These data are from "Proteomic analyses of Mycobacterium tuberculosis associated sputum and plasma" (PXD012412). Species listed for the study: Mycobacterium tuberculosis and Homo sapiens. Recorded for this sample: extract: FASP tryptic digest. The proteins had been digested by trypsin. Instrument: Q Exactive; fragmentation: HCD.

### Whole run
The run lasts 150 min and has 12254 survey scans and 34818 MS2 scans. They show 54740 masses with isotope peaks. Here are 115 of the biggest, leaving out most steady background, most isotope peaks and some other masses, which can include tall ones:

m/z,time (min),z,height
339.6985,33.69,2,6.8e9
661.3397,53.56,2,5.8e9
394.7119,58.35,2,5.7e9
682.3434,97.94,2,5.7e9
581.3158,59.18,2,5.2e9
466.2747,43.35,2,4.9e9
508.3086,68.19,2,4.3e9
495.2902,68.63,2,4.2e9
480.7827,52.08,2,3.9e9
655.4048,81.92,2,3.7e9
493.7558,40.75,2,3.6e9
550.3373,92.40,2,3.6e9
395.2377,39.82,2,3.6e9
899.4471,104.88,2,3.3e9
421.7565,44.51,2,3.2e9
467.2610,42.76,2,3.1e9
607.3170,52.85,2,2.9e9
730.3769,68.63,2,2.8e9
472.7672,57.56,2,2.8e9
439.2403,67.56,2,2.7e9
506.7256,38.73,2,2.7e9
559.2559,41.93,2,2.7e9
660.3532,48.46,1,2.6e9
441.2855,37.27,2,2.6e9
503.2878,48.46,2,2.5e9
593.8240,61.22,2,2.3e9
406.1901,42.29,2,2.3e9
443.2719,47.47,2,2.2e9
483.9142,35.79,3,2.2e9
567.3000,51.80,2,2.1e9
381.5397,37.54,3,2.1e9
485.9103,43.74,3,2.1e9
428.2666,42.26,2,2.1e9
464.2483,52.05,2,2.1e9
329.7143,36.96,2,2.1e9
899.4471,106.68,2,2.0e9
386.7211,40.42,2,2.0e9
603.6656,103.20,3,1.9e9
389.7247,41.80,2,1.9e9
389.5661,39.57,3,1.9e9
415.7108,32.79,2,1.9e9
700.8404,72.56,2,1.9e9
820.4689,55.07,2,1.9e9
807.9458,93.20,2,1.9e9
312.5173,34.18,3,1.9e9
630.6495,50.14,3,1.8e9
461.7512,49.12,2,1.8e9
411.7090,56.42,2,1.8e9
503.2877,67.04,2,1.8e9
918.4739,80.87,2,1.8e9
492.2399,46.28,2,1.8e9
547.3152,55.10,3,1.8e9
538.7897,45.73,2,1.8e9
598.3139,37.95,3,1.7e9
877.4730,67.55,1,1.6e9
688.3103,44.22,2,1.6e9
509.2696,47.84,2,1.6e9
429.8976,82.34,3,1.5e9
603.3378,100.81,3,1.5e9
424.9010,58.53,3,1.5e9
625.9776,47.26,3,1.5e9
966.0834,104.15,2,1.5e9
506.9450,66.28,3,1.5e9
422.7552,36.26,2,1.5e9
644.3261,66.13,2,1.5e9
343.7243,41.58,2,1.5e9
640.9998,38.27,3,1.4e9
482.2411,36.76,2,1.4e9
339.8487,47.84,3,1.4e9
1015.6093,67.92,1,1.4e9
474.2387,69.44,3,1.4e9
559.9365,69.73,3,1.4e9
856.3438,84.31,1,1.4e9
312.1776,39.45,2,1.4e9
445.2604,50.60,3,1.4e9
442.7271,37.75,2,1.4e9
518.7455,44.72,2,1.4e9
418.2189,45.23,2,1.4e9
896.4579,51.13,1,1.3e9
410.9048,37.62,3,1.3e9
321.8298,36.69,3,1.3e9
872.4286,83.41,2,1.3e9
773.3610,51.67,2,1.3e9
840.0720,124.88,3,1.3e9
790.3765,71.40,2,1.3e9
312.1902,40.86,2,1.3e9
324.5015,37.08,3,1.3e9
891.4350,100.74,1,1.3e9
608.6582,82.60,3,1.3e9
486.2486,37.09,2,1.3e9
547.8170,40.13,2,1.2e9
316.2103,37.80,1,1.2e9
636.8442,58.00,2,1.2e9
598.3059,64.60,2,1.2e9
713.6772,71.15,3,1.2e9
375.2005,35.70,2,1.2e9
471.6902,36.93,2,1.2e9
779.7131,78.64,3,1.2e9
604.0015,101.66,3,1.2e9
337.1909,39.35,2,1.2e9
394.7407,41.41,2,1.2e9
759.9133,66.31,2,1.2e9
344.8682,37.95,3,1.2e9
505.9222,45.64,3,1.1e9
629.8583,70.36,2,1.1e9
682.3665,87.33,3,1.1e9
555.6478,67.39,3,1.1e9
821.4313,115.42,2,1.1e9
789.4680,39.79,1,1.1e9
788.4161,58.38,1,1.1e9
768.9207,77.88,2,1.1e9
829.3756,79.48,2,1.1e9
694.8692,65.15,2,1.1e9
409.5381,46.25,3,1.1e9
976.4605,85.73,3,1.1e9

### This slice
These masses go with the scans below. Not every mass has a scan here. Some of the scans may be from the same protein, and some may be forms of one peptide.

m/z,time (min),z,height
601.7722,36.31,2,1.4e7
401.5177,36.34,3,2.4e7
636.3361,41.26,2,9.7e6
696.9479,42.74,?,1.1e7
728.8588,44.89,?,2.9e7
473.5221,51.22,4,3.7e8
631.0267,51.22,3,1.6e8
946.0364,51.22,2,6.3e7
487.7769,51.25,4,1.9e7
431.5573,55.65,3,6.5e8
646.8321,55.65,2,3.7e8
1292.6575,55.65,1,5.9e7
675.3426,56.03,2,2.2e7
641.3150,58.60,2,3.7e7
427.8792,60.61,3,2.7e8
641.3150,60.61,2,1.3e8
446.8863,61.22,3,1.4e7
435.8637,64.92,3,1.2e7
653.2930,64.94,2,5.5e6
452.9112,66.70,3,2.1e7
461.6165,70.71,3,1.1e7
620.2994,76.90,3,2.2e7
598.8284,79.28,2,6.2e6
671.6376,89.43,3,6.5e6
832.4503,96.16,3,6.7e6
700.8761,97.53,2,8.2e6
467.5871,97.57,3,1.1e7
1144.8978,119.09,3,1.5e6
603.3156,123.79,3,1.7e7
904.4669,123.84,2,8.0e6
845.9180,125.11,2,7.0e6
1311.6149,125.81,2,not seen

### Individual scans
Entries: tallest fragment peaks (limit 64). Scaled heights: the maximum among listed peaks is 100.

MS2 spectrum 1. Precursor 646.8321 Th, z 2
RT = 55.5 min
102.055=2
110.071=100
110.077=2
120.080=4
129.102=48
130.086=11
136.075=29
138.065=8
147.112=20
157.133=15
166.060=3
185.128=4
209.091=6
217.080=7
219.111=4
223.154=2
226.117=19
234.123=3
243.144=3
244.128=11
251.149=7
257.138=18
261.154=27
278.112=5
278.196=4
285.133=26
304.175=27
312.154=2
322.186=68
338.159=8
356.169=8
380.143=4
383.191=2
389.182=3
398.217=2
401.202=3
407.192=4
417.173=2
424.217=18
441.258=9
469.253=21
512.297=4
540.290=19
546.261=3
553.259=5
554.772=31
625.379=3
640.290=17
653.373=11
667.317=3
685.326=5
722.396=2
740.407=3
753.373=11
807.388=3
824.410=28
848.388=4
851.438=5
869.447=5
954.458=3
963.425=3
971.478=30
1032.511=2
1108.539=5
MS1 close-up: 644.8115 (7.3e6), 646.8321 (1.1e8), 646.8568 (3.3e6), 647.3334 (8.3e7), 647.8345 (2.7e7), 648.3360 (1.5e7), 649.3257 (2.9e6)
Labelled peaks:
imm(H)	110.071
b3	322.186
y1-18	129.102
y9^2	554.772
y8	971.478
imm(Y)	136.075
y7	824.410
y2	261.154
b3-18	304.175
int HF	285.133
b4	469.253
y1	147.112
b5	540.290
y3	424.217
int HF-28	257.138
y5	640.290
a2	157.133
y1-17	130.086
y2-17	244.128
y6	753.373
b6	653.373
a4	441.258
int HFA	356.169
int LH	251.149
int SE	217.080
y4	553.259
b8-18	851.438
y9	1108.539
int YN	278.112
b8	869.447
int FA	219.111
y3-17	407.192
b2	185.128
imm(F)	120.080
int SEY	380.143
a5	512.297
y9-17^2	546.261
y2-18	243.144
int AISE	401.202
b7	740.407
y8-17	954.458
a6	625.379
y7-17	807.388
b7-18	722.396
int LHF	398.217
b9	1032.511
imm(E)	102.055
int LH-28	223.154
Candidate: ALHFAISEYNK, 99%
Protein: Cystatin-S (CST4, P01036) (or a close relative)

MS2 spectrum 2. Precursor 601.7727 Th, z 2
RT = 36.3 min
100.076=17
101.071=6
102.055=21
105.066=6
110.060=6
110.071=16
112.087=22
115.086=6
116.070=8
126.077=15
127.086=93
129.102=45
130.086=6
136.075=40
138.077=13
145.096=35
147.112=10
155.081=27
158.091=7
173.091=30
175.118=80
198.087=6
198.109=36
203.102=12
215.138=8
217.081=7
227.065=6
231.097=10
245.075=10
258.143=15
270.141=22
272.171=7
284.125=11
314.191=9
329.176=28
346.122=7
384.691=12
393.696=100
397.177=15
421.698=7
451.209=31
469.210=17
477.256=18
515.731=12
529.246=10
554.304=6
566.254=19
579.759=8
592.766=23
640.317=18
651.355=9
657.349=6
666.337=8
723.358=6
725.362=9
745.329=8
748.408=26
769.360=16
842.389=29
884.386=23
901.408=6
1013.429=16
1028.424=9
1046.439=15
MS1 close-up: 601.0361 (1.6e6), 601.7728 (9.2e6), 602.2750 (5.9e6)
Labelled peaks:
y5^2	393.696
y1	175.118
imm(Y)	136.075
a2	145.096
y6^2	451.209
b2	173.091
y4^2	329.176
b2-18	155.081
p-18^2	592.766
y6-17	884.386
imm(R-17)	112.087
imm(E)	102.055
y8^2	566.254
y4-17	640.317
y3-17	477.256
y7-17	1013.429
y5-17	769.360
y7^2	515.731
y5-18^2	384.691
int TE-28	203.102
b3-18	284.125
int ED	245.075
int TE	231.097
b8	1028.424
y2-17	314.191
y1-17	158.091
int TED	346.122
int ED-28	217.081
y4	657.349
y6	901.408
int ED-18	227.065
Candidate: ATEDEYYRR, 99%
Protein: Cystatin-S (CST4, P01036) (or a close relative)

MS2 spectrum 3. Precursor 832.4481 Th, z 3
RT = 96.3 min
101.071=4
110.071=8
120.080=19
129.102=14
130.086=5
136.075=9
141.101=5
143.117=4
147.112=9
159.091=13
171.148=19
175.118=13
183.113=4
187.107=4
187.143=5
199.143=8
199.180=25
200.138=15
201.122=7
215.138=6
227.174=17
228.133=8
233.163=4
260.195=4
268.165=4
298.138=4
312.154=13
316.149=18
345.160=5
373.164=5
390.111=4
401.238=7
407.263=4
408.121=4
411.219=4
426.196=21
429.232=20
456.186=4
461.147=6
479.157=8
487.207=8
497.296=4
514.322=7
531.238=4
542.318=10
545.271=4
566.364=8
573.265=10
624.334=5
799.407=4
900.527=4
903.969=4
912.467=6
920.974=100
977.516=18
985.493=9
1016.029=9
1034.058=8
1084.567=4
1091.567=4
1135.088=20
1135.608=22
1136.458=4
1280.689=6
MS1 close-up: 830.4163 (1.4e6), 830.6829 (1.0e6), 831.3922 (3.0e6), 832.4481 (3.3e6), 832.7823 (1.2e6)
Labelled peaks:
y17^2	920.974
a2	199.180
y21^2	1135.088
b4	429.232
imm(F)	120.080
y18^2	977.516
int LSD	316.149
b2	227.174
y1	175.118
b5	542.318
y19^2	1034.058
int LS	201.122
a5	514.322
a4	401.238
y13	1280.689
y17-17^2	912.467
y20^2	1091.567
b4-18	411.219
y9	900.527
int LSD-18	298.138
int LS-18	183.113
imm(Q)	101.071
Candidate: ILSDLLPFC(cam)RPGPEGQLAATALR, 90%
Protein: Rho guanine nucleotide exchange factor 1 (ARHGEF1, Q92888)

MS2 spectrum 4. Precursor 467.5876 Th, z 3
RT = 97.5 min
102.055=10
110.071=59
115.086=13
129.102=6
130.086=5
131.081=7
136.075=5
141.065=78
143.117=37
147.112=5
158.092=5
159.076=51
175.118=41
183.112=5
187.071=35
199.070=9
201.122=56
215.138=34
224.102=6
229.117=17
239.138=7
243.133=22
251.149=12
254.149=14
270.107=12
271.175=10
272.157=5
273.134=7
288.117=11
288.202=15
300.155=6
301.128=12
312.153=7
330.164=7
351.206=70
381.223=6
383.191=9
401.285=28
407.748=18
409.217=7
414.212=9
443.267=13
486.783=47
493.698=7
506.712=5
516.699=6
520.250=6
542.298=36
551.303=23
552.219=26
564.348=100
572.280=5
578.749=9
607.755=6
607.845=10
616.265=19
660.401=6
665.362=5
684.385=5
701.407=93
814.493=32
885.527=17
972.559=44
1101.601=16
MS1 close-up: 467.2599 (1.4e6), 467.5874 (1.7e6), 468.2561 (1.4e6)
Labelled peaks:
y4	564.348
y5	701.407
y5^2	351.206
imm(H)	110.071
int DL-28	201.122
a2	159.076
y8^2	486.783
y8	972.559
y1	175.118
y9-18^2	542.298
b2	187.071
int LE-28	215.138
y6	814.493
y3	401.285
y9^2	551.303
int LE	243.133
y6^2	407.748
int DL	229.117
y7	885.527
y9	1101.601
y2	288.202
y7^2	443.267
int HY	301.128
int LH	251.149
int ESA-18	270.107
int ESA	288.117
imm(E)	102.055
y10^2	607.845
y2-17	271.175
int LHY	414.212
int HY-28	273.134
int LES-18	312.153
int SALH	409.217
int LES	330.164
b3	300.155
y1-17	158.092
a3	272.157
imm(Y)	136.075
y11^2	665.362
y5-17	684.385
Candidate: ADLESALHYILR, 99%
Protein: Sulfhydryl oxidase 1 (QSOX1, O00391)

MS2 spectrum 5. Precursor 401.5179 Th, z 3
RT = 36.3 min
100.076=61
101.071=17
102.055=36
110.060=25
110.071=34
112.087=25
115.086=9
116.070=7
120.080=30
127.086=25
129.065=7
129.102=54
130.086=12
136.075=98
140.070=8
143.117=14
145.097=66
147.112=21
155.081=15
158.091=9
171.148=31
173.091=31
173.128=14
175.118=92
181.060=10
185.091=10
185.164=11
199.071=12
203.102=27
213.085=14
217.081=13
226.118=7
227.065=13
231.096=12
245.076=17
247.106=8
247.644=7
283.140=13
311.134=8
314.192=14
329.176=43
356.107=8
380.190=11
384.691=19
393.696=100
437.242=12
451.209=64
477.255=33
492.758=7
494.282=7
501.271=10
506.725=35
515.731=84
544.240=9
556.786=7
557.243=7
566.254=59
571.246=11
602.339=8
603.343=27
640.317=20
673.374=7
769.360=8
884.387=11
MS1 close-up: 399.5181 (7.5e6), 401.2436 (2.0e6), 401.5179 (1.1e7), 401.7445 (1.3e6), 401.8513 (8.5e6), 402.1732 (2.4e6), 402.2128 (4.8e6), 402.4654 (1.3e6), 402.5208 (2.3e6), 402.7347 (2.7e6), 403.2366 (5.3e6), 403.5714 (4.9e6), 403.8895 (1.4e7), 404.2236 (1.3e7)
The same neutral mass as scan 2, at another charge and at about the same time. Shared peaks include that scan's b2, y1, y4^2, y5^2, y6^2, y7^2 and y8^2.
Labelled peaks:
y5^2	393.696
imm(Y)	136.075
y1	175.118
y7^2	515.731
a2	145.097
y6^2	451.209
y8^2	566.254
y4^2	329.176
imm(E)	102.055
y7-18^2	506.725
y3-17	477.255
b2	173.091
int TE-28	203.102
imm(R-17)	112.087
y4-17	640.317
y5-18^2	384.691
int ED	245.076
b2-18	155.081
y2-17	314.192
int TE-18	213.085
int ED-18	227.065
int ED-28	217.081
int TE	231.096
y6-17	884.387
y1-17	158.091
y5-17	769.360
y3^2	247.644
y3	494.282
y8-18^2	557.243
Candidate: ATEDEYYRR, 99%
Protein: Cystatin-S (CST4, P01036) (or a close relative)

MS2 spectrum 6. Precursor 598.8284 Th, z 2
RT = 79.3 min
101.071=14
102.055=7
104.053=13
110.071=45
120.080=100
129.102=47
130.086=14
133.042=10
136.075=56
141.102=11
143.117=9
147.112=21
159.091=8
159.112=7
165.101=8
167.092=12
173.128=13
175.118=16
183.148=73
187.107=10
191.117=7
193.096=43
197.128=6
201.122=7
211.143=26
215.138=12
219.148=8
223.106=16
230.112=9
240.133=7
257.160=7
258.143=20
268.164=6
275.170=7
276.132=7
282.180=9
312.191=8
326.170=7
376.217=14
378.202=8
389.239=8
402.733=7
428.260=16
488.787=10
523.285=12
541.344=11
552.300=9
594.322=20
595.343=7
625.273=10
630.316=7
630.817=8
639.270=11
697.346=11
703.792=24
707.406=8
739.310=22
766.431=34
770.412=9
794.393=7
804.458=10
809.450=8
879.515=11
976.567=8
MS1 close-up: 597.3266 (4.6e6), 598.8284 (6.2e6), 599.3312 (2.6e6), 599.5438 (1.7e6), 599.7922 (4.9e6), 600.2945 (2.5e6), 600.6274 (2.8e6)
Labelled peaks:
imm(Y)	136.075
y1-18	129.102
a2	193.096
y6	766.431
y1	147.112
y2-18	258.143
y1-17	130.086
y7	879.515
y8^2	488.787
y4	552.300
y8	976.567
y3	389.239
int TLY	378.202
int PIT	312.191
imm(E)	102.055
Candidate: GYPITLYLEK, 99%
Protein: Heat shock protein HSP 90-beta (HSP90AB1, P08238) (or a close relative)

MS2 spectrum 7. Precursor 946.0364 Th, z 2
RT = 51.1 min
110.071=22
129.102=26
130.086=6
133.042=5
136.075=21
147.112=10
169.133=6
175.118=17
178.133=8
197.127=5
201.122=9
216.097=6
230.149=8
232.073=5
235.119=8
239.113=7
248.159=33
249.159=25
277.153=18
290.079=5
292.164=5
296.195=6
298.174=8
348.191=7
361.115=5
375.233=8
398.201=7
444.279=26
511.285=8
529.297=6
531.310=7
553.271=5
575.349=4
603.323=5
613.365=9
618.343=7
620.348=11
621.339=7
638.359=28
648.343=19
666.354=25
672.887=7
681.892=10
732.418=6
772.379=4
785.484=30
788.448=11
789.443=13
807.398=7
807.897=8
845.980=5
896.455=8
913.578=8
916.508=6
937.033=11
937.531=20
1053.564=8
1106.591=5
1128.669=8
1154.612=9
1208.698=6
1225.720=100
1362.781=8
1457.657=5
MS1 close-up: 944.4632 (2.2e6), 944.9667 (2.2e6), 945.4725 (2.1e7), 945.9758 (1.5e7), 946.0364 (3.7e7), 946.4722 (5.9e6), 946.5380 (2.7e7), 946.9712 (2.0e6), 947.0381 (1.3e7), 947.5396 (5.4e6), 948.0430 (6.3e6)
Labelled peaks:
y11	1225.720
y7	785.484
a6	638.359
b6	666.354
imm(H)	110.071
p-17^2	937.531
b6-18	648.343
y1	175.118
y14^2	789.443
p-18^2	937.033
y12^2	681.892
b2	201.122
y11^2	613.365
y8	913.578
int PLS	298.174
b5-18	511.285
y10	1128.669
y12	1362.781
int HP	235.119
y3	375.233
int TH	239.113
y12-18^2	672.887
int NT	216.097
y11-17	1208.698
b5	529.297
y13^2	732.418
b3-18	296.195
y15^2	845.980
b10	1106.591
y5	575.349
Candidate: LSINTHPSQKPLSITVR, 99%
Protein: Complement C3 (C3, P01024)

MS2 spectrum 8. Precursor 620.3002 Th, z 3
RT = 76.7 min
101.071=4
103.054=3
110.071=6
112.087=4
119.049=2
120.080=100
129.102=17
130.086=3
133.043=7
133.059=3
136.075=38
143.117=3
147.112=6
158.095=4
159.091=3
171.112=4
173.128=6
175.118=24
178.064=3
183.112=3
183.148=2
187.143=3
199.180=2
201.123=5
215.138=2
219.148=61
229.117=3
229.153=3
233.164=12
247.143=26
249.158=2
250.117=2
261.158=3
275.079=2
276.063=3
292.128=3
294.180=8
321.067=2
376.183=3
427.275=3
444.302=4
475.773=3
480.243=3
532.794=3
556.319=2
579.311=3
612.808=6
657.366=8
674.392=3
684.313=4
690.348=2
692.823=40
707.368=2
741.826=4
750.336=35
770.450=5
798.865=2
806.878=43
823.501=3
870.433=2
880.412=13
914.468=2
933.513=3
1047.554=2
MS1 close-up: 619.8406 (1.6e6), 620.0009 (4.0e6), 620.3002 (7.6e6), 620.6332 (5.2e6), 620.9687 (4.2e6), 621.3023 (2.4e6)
Labelled peaks:
imm(F)	120.080
a2	219.148
y12^2	806.878
y10^2	692.823
imm(Y)	136.075
y11^2	750.336
b2	247.143
y1	175.118
y13^2	880.412
int FL-28	233.164
y5-17	657.366
imm(C(cam))	133.043
y9^2	612.808
int LD-28	201.123
y6-17	770.450
imm(R-17)	112.087
y3	444.302
y11-17^2	741.826
y10-17^2	684.313
y8^2	532.794
int DC(cam)	276.063
y7-17	933.513
int IT-28	187.143
y7^2	475.773
int FL	261.158
y3-17	427.275
int LD	229.117
int FLD	376.183
y5	674.392
y8-17	1047.554
int IT	215.138
int C(cam)C(cam)	321.067
y4-17	556.319
int C(cam)N	275.079
Candidate: VFLDC(cam)C(cam)NYITELRR, 99%
Protein: Complement C3 (C3, P01024)

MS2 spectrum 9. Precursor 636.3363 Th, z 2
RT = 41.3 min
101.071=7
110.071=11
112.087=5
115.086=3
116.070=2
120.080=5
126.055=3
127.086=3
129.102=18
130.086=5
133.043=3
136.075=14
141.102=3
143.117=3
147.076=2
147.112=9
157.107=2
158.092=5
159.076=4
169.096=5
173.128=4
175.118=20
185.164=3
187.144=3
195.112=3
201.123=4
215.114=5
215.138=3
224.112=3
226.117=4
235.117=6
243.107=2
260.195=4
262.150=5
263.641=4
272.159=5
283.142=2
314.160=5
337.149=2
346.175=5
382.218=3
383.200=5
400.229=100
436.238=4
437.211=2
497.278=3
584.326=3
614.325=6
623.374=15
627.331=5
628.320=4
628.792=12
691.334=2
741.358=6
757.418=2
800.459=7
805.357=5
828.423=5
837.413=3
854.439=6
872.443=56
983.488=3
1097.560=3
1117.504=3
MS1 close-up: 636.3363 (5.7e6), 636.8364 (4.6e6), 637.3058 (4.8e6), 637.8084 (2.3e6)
Labelled peaks:
y4	400.229
b8	872.443
y1	175.118
y7-17	741.358
b8-18	854.439
int PA	169.096
y1-17	158.092
p-18^2	627.331
y2-17	215.114
b3	272.159
imm(R-17)	112.087
y8^2	436.238
b2	159.076
int LS-28	173.128
int LS	201.123
int PAG	226.117
y9-17	983.488
int PA-28	141.102
y4-18	382.218
b11	1097.560
b7	757.418
y1-18	157.107
Candidate: TGLELSRDPAGR, 99%
Protein: Phospholipid transfer protein (PLTP, P55058)

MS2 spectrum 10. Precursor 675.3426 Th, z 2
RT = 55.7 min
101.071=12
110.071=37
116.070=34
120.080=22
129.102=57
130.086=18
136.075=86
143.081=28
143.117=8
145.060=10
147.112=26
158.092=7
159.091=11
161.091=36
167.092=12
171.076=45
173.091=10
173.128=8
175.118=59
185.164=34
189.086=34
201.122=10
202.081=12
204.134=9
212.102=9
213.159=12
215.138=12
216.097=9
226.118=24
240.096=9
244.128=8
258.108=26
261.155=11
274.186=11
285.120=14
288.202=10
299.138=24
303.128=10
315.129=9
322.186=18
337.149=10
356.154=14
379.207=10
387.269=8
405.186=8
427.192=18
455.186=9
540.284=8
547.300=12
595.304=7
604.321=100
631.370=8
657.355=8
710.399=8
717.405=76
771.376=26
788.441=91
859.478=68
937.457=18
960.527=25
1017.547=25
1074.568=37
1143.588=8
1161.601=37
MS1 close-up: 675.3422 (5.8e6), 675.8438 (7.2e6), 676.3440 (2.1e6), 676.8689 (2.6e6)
Labelled peaks:
imm(Y)	136.075
y1-18	129.102
imm(H)	110.071
y1	147.112
imm(F)	120.080
y1-17	130.086
y2	261.155
b3	379.207
y2-17	244.128
b6	710.399
Candidate: ALH(cam)FAISEYNK, 25%; else ALHFAISE(cam)YNK, 5%
Too few site-determining ions to place the modification firmly.
Protein: Cystatin-S (CST4, P01036) (or a close relative), if the peptide is right

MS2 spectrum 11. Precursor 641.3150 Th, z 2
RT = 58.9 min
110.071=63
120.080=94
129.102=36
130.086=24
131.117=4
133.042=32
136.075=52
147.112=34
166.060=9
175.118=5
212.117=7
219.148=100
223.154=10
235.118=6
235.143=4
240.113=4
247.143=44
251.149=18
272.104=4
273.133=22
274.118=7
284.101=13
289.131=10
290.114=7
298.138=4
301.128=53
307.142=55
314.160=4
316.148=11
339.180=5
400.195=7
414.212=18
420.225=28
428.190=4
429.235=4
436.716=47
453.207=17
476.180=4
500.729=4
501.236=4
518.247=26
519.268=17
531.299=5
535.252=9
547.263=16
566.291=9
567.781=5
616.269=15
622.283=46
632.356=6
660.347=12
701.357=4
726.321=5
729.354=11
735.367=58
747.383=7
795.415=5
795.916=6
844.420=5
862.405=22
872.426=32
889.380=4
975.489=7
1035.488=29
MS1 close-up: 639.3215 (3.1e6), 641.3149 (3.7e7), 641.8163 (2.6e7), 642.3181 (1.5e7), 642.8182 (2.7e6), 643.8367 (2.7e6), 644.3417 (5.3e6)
Labelled peaks:
a2	219.148
imm(F)	120.080
imm(H)	110.071
y6	735.367
y2	307.142
int YH	301.128
imm(Y)	136.075
y7^2	436.716
y5	622.283
b2	247.143
y1-18	129.102
y1	147.112
imm(C(cam))	133.042
y7	872.426
y8	1035.488
y3	420.225
y8^2	518.247
y1-17	130.086
int YH-28	273.133
b7	862.405
int HL	251.149
int YHL	414.212
a4	519.268
int HLSD	453.207
b4	547.263
b5	660.347
int LSD	316.148
int HL-28	223.154
y2-18	289.131
y4	535.252
b6	747.383
b8	975.489
y2-17	290.114
int VYH	400.195
a5	632.356
y9^2	567.781
int SDLC(cam)	476.180
int LSD-18	298.138
int LSDL	429.235
Candidate: FVYHLSDLC(cam)K, 99%
Protein: Immunoglobulin J chain (JCHAIN, P01591)

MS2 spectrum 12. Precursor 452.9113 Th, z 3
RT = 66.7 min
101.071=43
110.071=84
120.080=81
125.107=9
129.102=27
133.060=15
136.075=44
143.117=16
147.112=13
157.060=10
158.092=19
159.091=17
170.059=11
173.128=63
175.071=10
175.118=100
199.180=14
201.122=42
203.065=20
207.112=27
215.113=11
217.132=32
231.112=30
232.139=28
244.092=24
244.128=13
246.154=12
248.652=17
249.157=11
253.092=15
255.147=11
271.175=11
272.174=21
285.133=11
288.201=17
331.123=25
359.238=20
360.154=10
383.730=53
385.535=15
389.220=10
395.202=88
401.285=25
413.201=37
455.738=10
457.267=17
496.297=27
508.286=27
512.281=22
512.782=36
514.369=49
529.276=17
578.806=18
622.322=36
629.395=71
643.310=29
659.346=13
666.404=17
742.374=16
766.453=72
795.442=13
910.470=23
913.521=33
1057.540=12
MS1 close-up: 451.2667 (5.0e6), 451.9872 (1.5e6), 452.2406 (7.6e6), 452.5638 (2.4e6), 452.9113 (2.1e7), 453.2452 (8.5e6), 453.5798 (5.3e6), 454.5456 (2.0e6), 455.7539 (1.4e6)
Labelled peaks:
y1	175.118
imm(H)	110.071
imm(F)	120.080
y6	766.453
y5	629.395
a2	173.128
y6^2	383.730
y4	514.369
imm(Q)	101.071
b2	201.122
y8-17^2	512.782
y10^2	622.322
y7	913.521
y3	401.285
int SDQ	331.123
int DQ	244.092
int SD	203.065
y1-17	158.092
y9^2	578.806
y7^2	457.267
y2	288.201
int HD	253.092
int FH	285.133
y2-17	271.175
int SD-28	175.071
Candidate: LSDQFHDILIR, 99%
Protein: Programmed cell death protein 6 (PDCD6, O75340)

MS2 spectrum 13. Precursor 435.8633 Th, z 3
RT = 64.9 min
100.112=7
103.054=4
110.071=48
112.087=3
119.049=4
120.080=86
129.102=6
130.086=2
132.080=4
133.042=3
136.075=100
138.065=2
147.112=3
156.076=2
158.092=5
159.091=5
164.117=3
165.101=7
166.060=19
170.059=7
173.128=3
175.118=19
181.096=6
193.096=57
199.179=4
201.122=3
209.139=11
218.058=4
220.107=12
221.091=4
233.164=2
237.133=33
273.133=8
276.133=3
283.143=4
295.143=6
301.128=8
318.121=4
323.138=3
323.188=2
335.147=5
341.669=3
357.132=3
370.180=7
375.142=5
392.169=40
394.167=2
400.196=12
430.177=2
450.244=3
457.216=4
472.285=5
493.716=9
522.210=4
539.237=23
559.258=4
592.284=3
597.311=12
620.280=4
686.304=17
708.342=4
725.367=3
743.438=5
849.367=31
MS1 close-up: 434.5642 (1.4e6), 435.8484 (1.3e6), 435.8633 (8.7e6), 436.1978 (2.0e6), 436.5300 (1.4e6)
Labelled peaks:
imm(Y)	136.075
imm(F)	120.080
a2	193.096
imm(H)	110.071
y3	392.169
int VH	237.133
y6	849.367
y4	539.237
y1	175.118
y5	686.304
b4-18^2	220.107
int YVH	400.196
int VH-28	209.139
y7^2	493.716
int HY	301.128
int HY-28	273.133
int FF	295.143
y3-17	375.142
y2	335.147
y1-17	158.092
int GC(cam)	218.058
y2-17	318.121
b2	221.091
b5	620.280
b4	457.216
y4-17	522.210
imm(C(cam))	133.042
imm(R-17)	112.087
a5	592.284
Candidate: GYVHYFFGC(cam)R, 99%
Protein: Sulfhydryl oxidase 1 (QSOX1, O00391)

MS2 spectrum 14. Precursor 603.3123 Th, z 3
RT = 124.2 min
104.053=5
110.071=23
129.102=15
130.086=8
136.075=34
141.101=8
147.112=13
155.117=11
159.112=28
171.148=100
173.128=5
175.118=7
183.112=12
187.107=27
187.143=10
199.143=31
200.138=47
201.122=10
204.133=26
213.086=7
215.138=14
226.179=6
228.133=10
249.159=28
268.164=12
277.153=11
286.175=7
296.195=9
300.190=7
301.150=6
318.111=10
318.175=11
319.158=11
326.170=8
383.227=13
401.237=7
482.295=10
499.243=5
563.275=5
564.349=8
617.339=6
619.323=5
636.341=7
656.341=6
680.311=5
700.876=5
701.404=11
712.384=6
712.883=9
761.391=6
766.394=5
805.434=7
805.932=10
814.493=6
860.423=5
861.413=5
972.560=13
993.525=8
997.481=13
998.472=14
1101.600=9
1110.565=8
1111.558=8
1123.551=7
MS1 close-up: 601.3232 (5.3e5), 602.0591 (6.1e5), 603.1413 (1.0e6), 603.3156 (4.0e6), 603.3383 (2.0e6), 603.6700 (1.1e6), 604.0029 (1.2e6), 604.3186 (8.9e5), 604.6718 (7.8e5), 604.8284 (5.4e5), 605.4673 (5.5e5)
Compared with scan 4, this peptide measures about 407.17 Da heavier. Shared peaks include scan 4's y1, y4, y5, y6, y8 and y9.
Labelled peaks:
imm(Y)	136.075
a2	249.159
imm(H)	110.071
y8	972.560
y5	701.404
b2	277.153
int MAD	318.111
y9	1101.600
y4	564.349
y1	175.118
y6	814.493
y12^2	700.876
imm(M)	104.053
y13^2	766.394
Candidate: IYMADLESALHYILR, 90%
Protein: Sulfhydryl oxidase 1 (QSOX1, O00391)

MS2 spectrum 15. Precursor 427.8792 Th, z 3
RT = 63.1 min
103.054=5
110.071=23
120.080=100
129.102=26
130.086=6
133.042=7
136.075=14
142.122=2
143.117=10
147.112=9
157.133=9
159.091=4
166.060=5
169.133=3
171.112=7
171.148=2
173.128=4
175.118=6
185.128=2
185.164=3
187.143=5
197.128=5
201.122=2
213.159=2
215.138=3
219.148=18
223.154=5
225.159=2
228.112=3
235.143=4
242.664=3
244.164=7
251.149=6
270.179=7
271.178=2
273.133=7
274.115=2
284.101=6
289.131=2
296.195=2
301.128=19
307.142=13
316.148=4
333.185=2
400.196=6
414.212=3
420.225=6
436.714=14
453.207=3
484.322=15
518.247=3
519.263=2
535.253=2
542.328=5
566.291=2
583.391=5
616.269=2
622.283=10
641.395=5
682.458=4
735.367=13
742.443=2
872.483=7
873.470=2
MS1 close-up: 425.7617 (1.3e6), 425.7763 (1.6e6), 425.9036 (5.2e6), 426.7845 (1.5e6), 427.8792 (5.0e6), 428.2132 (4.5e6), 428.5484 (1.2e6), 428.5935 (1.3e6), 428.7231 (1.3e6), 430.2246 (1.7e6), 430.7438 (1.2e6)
Same neutral mass as scan 11, at another charge, but 4 min later. The peaks in common include that scan's y1, y2, y3, y4, y5, y6, y7^2 and y8^2.
Labelled peaks:
imm(F)	120.080
y1-18	129.102
imm(H)	110.071
int YH	301.128
a2	219.148
imm(Y)	136.075
y7^2	436.714
y2	307.142
y6	735.367
y5	622.283
y1	147.112
imm(C(cam))	133.042
int YH-28	273.133
y1-17	130.086
y3	420.225
int VYH	400.196
int HL	251.149
int HL-28	223.154
int LSD	316.148
int LS-28	173.128
int YHL	414.212
int HLSD	453.207
y8^2	518.247
y4	535.253
y2-18	289.131
int LS	201.122
Candidate: FVYHLSDLC(cam)K, 99%
Protein: Immunoglobulin J chain (JCHAIN, P01591)

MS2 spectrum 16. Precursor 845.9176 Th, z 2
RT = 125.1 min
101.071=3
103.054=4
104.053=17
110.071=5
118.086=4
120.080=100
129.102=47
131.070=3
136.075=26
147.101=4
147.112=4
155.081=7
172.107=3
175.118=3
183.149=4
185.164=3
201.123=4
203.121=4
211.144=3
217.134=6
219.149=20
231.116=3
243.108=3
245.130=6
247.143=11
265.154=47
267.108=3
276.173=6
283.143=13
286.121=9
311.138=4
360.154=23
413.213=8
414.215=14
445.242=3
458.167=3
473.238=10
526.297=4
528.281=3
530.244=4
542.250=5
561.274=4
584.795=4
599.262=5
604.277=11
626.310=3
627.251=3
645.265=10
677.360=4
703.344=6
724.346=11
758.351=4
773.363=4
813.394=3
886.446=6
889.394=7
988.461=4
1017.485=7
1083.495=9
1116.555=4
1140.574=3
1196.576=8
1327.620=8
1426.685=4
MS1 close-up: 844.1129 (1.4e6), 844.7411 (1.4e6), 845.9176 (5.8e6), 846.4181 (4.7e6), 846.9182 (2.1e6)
Labelled peaks:
imm(F)	120.080
y2	265.154
imm(Y)	136.075
int PFD	360.154
imm(M)	104.053
int KPGM	414.215
a2	283.143
y2-18	247.143
int PFDLM	604.277
b6	724.346
int PGMPFD	645.265
int PFDL	473.238
int PGM	286.121
b9	1083.495
b11	1327.620
b10	1196.576
int PG	155.081
int PF-28	217.134
int PFDLMV	703.344
int PF	245.130
b9^2	542.250
int MV-28	203.121
b12	1426.685
b2	311.138
int PGMPF	530.244
y1	118.086
int MV	231.116
Candidate: YFKPGMPFDLMVFV, 99%
Protein: Complement C3 (C3, P01024)

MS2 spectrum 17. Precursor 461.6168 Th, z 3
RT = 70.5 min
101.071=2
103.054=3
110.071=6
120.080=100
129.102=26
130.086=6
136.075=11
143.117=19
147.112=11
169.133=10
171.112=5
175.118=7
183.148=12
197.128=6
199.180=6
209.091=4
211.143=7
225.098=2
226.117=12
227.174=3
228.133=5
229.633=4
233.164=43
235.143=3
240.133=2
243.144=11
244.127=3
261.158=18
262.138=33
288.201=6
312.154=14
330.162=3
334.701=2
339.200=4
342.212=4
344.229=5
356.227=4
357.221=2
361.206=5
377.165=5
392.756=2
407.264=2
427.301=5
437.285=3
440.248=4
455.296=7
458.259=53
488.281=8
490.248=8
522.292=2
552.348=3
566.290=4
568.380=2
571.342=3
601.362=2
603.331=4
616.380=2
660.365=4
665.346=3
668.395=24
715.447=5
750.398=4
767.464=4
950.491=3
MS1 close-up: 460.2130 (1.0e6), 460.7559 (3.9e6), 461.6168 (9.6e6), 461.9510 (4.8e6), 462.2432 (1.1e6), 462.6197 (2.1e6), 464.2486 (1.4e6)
Labelled peaks:
imm(F)	120.080
y4	458.259
a2	233.164
y2	262.138
y1-18	129.102
y6	668.395
b2	261.158
int PVD	312.154
int PL-28	183.148
y1	147.112
int NK	243.144
int VP-28	169.133
b4	488.281
int INKV	455.296
int PL	211.143
int VP	197.128
int LI-28	199.180
y1-17	130.086
int IN	228.133
y3	361.206
b6	715.447
int NKV	342.212
y7	767.464
b3-18	356.227
y4^2	229.633
y4-18	440.248
y5	571.342
int LI	227.174
y2-18	244.127
b10-18^2	552.348
y6^2	334.701
int VPLP	407.264
int PLPVD	522.292
b5	616.380
Candidate: FLINKVPLPVDK, 99%
Protein: Secretoglobin family 3A member 2 (SCGB3A2, Q96PL1)

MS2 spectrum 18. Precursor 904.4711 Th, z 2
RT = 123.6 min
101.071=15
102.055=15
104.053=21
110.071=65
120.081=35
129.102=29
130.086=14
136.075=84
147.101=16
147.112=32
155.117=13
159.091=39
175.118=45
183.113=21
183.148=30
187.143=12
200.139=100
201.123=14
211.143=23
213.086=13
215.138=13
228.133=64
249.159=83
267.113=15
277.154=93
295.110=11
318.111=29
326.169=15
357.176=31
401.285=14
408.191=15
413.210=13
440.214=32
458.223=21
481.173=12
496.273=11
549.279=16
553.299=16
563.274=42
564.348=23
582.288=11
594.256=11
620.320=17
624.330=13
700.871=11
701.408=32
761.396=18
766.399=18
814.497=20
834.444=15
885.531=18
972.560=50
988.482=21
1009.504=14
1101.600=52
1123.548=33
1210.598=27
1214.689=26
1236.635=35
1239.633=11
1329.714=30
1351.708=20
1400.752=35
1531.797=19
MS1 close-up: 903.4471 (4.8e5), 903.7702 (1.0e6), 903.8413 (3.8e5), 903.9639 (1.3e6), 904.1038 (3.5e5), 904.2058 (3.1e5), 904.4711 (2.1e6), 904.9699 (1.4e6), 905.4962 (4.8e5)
The same neutral mass as scan 14, at another charge. Recurring here: that scan's y1, y4, y5, y6, y8, y9, y12^2 and y13^2.
Labelled peaks:
b2	277.154
imm(Y)	136.075
a2	249.159
imm(H)	110.071
y9	1101.600
y8	972.560
y1	175.118
y12	1400.752
y5	701.408
y11	1329.714
int MAD	318.111
y10	1214.689
y4	564.348
imm(M)	104.053
y6	814.497
y13	1531.797
y7	885.531
y13^2	766.399
b3	408.191
imm(E)	102.055
y3	401.285
int YMAD	481.173
b5	594.256
y12^2	700.871
int YM	295.110
Candidate: IYMADLESALHYILR, 99%
Protein: Sulfhydryl oxidase 1 (QSOX1, O00391)

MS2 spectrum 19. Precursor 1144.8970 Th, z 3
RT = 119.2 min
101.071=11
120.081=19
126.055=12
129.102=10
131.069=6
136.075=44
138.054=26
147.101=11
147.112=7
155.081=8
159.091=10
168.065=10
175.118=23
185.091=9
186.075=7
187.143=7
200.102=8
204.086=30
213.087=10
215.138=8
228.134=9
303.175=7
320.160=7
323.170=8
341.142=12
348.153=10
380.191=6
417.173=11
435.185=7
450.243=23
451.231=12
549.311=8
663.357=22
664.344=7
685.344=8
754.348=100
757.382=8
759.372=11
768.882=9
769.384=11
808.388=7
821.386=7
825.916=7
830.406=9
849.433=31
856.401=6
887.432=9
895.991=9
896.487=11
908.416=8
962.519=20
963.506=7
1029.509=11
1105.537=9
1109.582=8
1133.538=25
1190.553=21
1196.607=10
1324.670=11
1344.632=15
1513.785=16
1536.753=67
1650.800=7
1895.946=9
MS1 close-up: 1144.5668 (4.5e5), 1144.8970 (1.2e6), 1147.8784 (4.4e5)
Labelled peaks: no ion series assigned
Candidate: no peptide assigned

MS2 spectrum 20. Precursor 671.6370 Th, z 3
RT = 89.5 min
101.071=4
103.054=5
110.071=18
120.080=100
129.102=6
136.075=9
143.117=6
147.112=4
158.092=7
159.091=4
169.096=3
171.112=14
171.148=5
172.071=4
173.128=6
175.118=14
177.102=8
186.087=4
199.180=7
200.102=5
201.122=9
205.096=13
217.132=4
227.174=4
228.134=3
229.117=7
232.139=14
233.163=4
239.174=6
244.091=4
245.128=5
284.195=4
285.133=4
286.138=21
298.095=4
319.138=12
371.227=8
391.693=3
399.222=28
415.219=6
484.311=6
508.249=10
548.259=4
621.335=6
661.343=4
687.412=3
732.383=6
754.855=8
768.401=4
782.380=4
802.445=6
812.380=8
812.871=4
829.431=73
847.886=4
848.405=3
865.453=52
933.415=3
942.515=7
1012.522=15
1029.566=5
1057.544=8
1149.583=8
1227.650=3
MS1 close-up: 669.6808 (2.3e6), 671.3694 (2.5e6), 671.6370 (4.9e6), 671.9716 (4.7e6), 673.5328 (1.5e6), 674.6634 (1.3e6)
Labelled peaks:
imm(F)	120.080
y7	865.453
imm(H)	110.071
y8	1012.522
y2	232.139
y1	175.118
b2	205.096
b3	319.138
y4	508.249
y13^2	754.855
a2	177.102
y9	1149.583
y1-17	158.092
y5	621.335
int GAA	200.102
int FP	245.128
int C(cam)H	298.095
int HF	285.133
y6	768.401
int FP-28	217.132
int NA	186.087
int ADG	244.091
y15^2	847.886
int GN	172.071
y17^2	933.415
Candidate: FGNADGAAC(cam)HFPFIFEGR, 99%
Protein: Matrix metalloproteinase-9 (MMP9, P14780)
Likely also present: IGLDLPALNMQR (2+), giving b2 171.112, b3 284.195, b4 399.222, y4 548.259, y5 661.343, y6 732.383, y7 829.431, y8 942.515, y9 1057.544, y11 1227.650

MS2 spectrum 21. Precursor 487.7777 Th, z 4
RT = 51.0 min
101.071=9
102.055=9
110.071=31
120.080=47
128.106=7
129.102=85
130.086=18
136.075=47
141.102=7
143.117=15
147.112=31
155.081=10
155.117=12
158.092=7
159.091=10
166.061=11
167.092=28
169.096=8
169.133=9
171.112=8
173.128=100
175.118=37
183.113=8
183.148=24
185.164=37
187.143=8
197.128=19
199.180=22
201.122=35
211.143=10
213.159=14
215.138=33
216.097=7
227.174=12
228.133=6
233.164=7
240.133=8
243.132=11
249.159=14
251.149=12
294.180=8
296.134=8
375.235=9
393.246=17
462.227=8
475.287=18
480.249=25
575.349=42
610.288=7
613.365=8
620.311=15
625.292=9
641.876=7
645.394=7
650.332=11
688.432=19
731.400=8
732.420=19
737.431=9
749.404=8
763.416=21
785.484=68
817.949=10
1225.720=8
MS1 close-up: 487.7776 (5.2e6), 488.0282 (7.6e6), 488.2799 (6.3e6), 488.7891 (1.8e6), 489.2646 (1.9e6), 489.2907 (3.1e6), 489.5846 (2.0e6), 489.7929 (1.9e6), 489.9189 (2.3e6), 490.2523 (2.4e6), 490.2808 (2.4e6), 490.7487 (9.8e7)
Relative to scan 7, the neutral mass is about 57.02 Da heavier. Shared peaks include scan 7's b2, y1, y3, y5, y7, y11 and y11^2. Shifted by that mass, divided by the ion's charge: scan 7's y14^2 to 817.949.
Labelled peaks:
a2	173.128
y7	785.484
y5	575.349
y1	175.118
b2	201.122
imm(H)	110.071
y6	688.432
y7^2	393.246
y14^2	817.949
imm(Q)	101.071
y3	375.235
b2-18	183.113
y11^2	613.365
y11	1225.720
y1-17	158.092
Candidate: LSINTH(cam)PSQKPLSITVR, 60%
Protein: Complement C3 (C3, P01024), if the peptide is right

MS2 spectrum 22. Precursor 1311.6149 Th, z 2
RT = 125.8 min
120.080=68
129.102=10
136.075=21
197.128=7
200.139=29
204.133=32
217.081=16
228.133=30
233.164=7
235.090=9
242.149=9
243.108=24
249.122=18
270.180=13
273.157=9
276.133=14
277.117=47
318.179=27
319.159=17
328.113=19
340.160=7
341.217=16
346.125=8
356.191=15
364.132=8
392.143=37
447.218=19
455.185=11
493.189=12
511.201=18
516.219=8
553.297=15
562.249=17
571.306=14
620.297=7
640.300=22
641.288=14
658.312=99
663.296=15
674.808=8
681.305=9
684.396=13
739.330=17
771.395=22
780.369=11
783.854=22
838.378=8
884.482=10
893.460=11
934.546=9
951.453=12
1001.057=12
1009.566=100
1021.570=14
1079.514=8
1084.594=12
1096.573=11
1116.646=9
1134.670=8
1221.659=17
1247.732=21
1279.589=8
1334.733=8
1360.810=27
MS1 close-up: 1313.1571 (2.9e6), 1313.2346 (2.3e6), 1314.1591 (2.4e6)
Labelled peaks:
imm(F)	120.080
int FED	392.143
int GLF	318.179
imm(Y)	136.075
int GLFE	447.218
y4	511.201
y2-18	217.081
y6-18	663.296
b2	276.133
int LVG	270.180
b9	951.453
y4-18	493.189
y8	893.460
y7	780.369
y2	235.090
y6	681.305
y3	364.132
b10	1079.514
b12	1279.589
y3-18	346.125
b8	838.378
b6	620.297
Candidate: FQSSAVM(ox)ALQEASEAYLVGLFEDT, 99%
Protein: Histone H3.2 (H3C15, Q71DI3)

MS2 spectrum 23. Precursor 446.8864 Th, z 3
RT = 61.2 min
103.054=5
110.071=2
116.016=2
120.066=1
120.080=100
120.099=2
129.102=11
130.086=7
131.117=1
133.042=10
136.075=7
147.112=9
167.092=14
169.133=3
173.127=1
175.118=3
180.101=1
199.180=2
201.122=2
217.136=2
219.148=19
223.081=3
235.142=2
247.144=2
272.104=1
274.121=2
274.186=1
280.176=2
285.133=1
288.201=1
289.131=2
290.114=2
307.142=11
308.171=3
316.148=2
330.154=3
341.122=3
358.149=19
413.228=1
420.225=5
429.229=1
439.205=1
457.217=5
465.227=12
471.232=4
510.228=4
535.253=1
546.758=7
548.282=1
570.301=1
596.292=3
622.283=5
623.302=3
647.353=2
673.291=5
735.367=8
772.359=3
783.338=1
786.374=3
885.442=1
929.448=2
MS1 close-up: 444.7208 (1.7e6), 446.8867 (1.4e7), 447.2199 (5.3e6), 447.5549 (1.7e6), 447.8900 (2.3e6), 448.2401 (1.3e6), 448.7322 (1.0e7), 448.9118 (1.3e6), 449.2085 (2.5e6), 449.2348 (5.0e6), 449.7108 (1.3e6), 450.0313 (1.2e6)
Compared with scan 15, the neutral mass is about 57.02 Da heavier. Shared peaks include scan 15's y1, y2, y3, y4, y5 and y6. Shifted by that mass, divided by the ion's charge: that scan's y7^2 to 465.227, y8^2 to 546.758.
Labelled peaks:
imm(F)	120.080
a2	219.148
int YH(cam)	358.149
y7^2	465.227
y2	307.142
y1-18	129.102
imm(C(cam))	133.042
y1	147.112
y6	735.367
y8^2	546.758
y1-17	130.086
imm(Y)	136.075
y3	420.225
int VYH(cam)	457.217
y5	622.283
int H(cam)LSD	510.228
int YH(cam)L	471.232
int H(cam)L	308.171
int YH(cam)-28	330.154
y9^2	596.292
y2-18	289.131
int LSD	316.148
imm(H)	110.071
int LS	201.122
b2	247.144
y2-17	290.114
y7	929.448
int H(cam)L-28	280.176
int LC(cam)	274.121
y4	535.253
int VYH(cam)L	570.301
int LS-28	173.127
Candidate: FVYH(cam)LSDLC(cam)K, 90%
Protein: Immunoglobulin J chain (JCHAIN, P01591)

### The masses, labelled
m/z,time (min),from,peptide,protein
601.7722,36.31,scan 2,ATEDEYYRR,CST4 (or a close relative)
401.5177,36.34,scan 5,ATEDEYYRR,CST4 (or a close relative)
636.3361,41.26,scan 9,TGLELSRDPAGR,PLTP
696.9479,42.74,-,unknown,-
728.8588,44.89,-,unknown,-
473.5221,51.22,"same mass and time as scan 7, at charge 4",LSINTHPSQKPLSITVR,C3
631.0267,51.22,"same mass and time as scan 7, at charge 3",LSINTHPSQKPLSITVR,C3
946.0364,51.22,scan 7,LSINTHPSQKPLSITVR,C3
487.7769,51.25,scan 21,LSINTH(cam)PSQKPLSITVR (uncertain),"C3, if the peptide is right"
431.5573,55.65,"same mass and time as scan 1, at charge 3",ALHFAISEYNK,CST4 (or a close relative)
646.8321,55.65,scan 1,ALHFAISEYNK,CST4 (or a close relative)
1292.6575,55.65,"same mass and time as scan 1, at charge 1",ALHFAISEYNK,CST4 (or a close relative)
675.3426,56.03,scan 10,ALH(cam)FAISEYNK (only a guess),"CST4 (or a close relative), if the peptide is right"
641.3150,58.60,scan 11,FVYHLSDLC(cam)K,JCHAIN
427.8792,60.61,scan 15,FVYHLSDLC(cam)K,JCHAIN
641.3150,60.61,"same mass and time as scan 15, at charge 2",FVYHLSDLC(cam)K,JCHAIN
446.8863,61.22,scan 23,FVYH(cam)LSDLC(cam)K,JCHAIN
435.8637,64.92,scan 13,GYVHYFFGC(cam)R,QSOX1
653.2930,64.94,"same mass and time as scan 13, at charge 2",GYVHYFFGC(cam)R,QSOX1
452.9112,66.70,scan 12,LSDQFHDILIR,PDCD6
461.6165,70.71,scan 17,FLINKVPLPVDK,SCGB3A2
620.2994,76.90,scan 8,VFLDC(cam)C(cam)NYITELRR,C3
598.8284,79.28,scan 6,GYPITLYLEK,HSP90AB1 (or a close relative)
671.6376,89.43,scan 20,FGNADGAAC(cam)HFPFIFEGR,MMP9
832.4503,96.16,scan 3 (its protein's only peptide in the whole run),ILSDLLPFC(cam)RPGPEGQLAATALR,ARHGEF1 (rests on one peptide)
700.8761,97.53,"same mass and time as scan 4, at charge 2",ADLESALHYILR,QSOX1
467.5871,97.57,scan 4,ADLESALHYILR,QSOX1
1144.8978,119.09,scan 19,unknown,-
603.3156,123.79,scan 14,IYMADLESALHYILR,QSOX1
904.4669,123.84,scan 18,IYMADLESALHYILR,QSOX1
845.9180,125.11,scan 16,YFKPGMPFDLMVFV,C3
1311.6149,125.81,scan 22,FQSSAVM(ox)ALQEASEAYLVGLFEDT,H3C15

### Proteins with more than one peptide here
- Scans 1, 2 and 5: 2 peptides of Cystatin-S (CST4, P01036). These scans cover residues 47-66 of its 141 residues. Each could also come from a close relative. Scan 10 may belong here too.
- Scans 4, 13, 14 and 18: 3 peptides of Sulfhydryl oxidase 1 (QSOX1, O00391). These scans cover residues 299-313 and 441-450 of its 747 residues.
- Scans 7, 8 and 16: 3 peptides of Complement C3 (C3, P01024). These scans cover residues 363-376, 409-425 and 723-736 of its 1663 residues. Scan 21 may belong here too.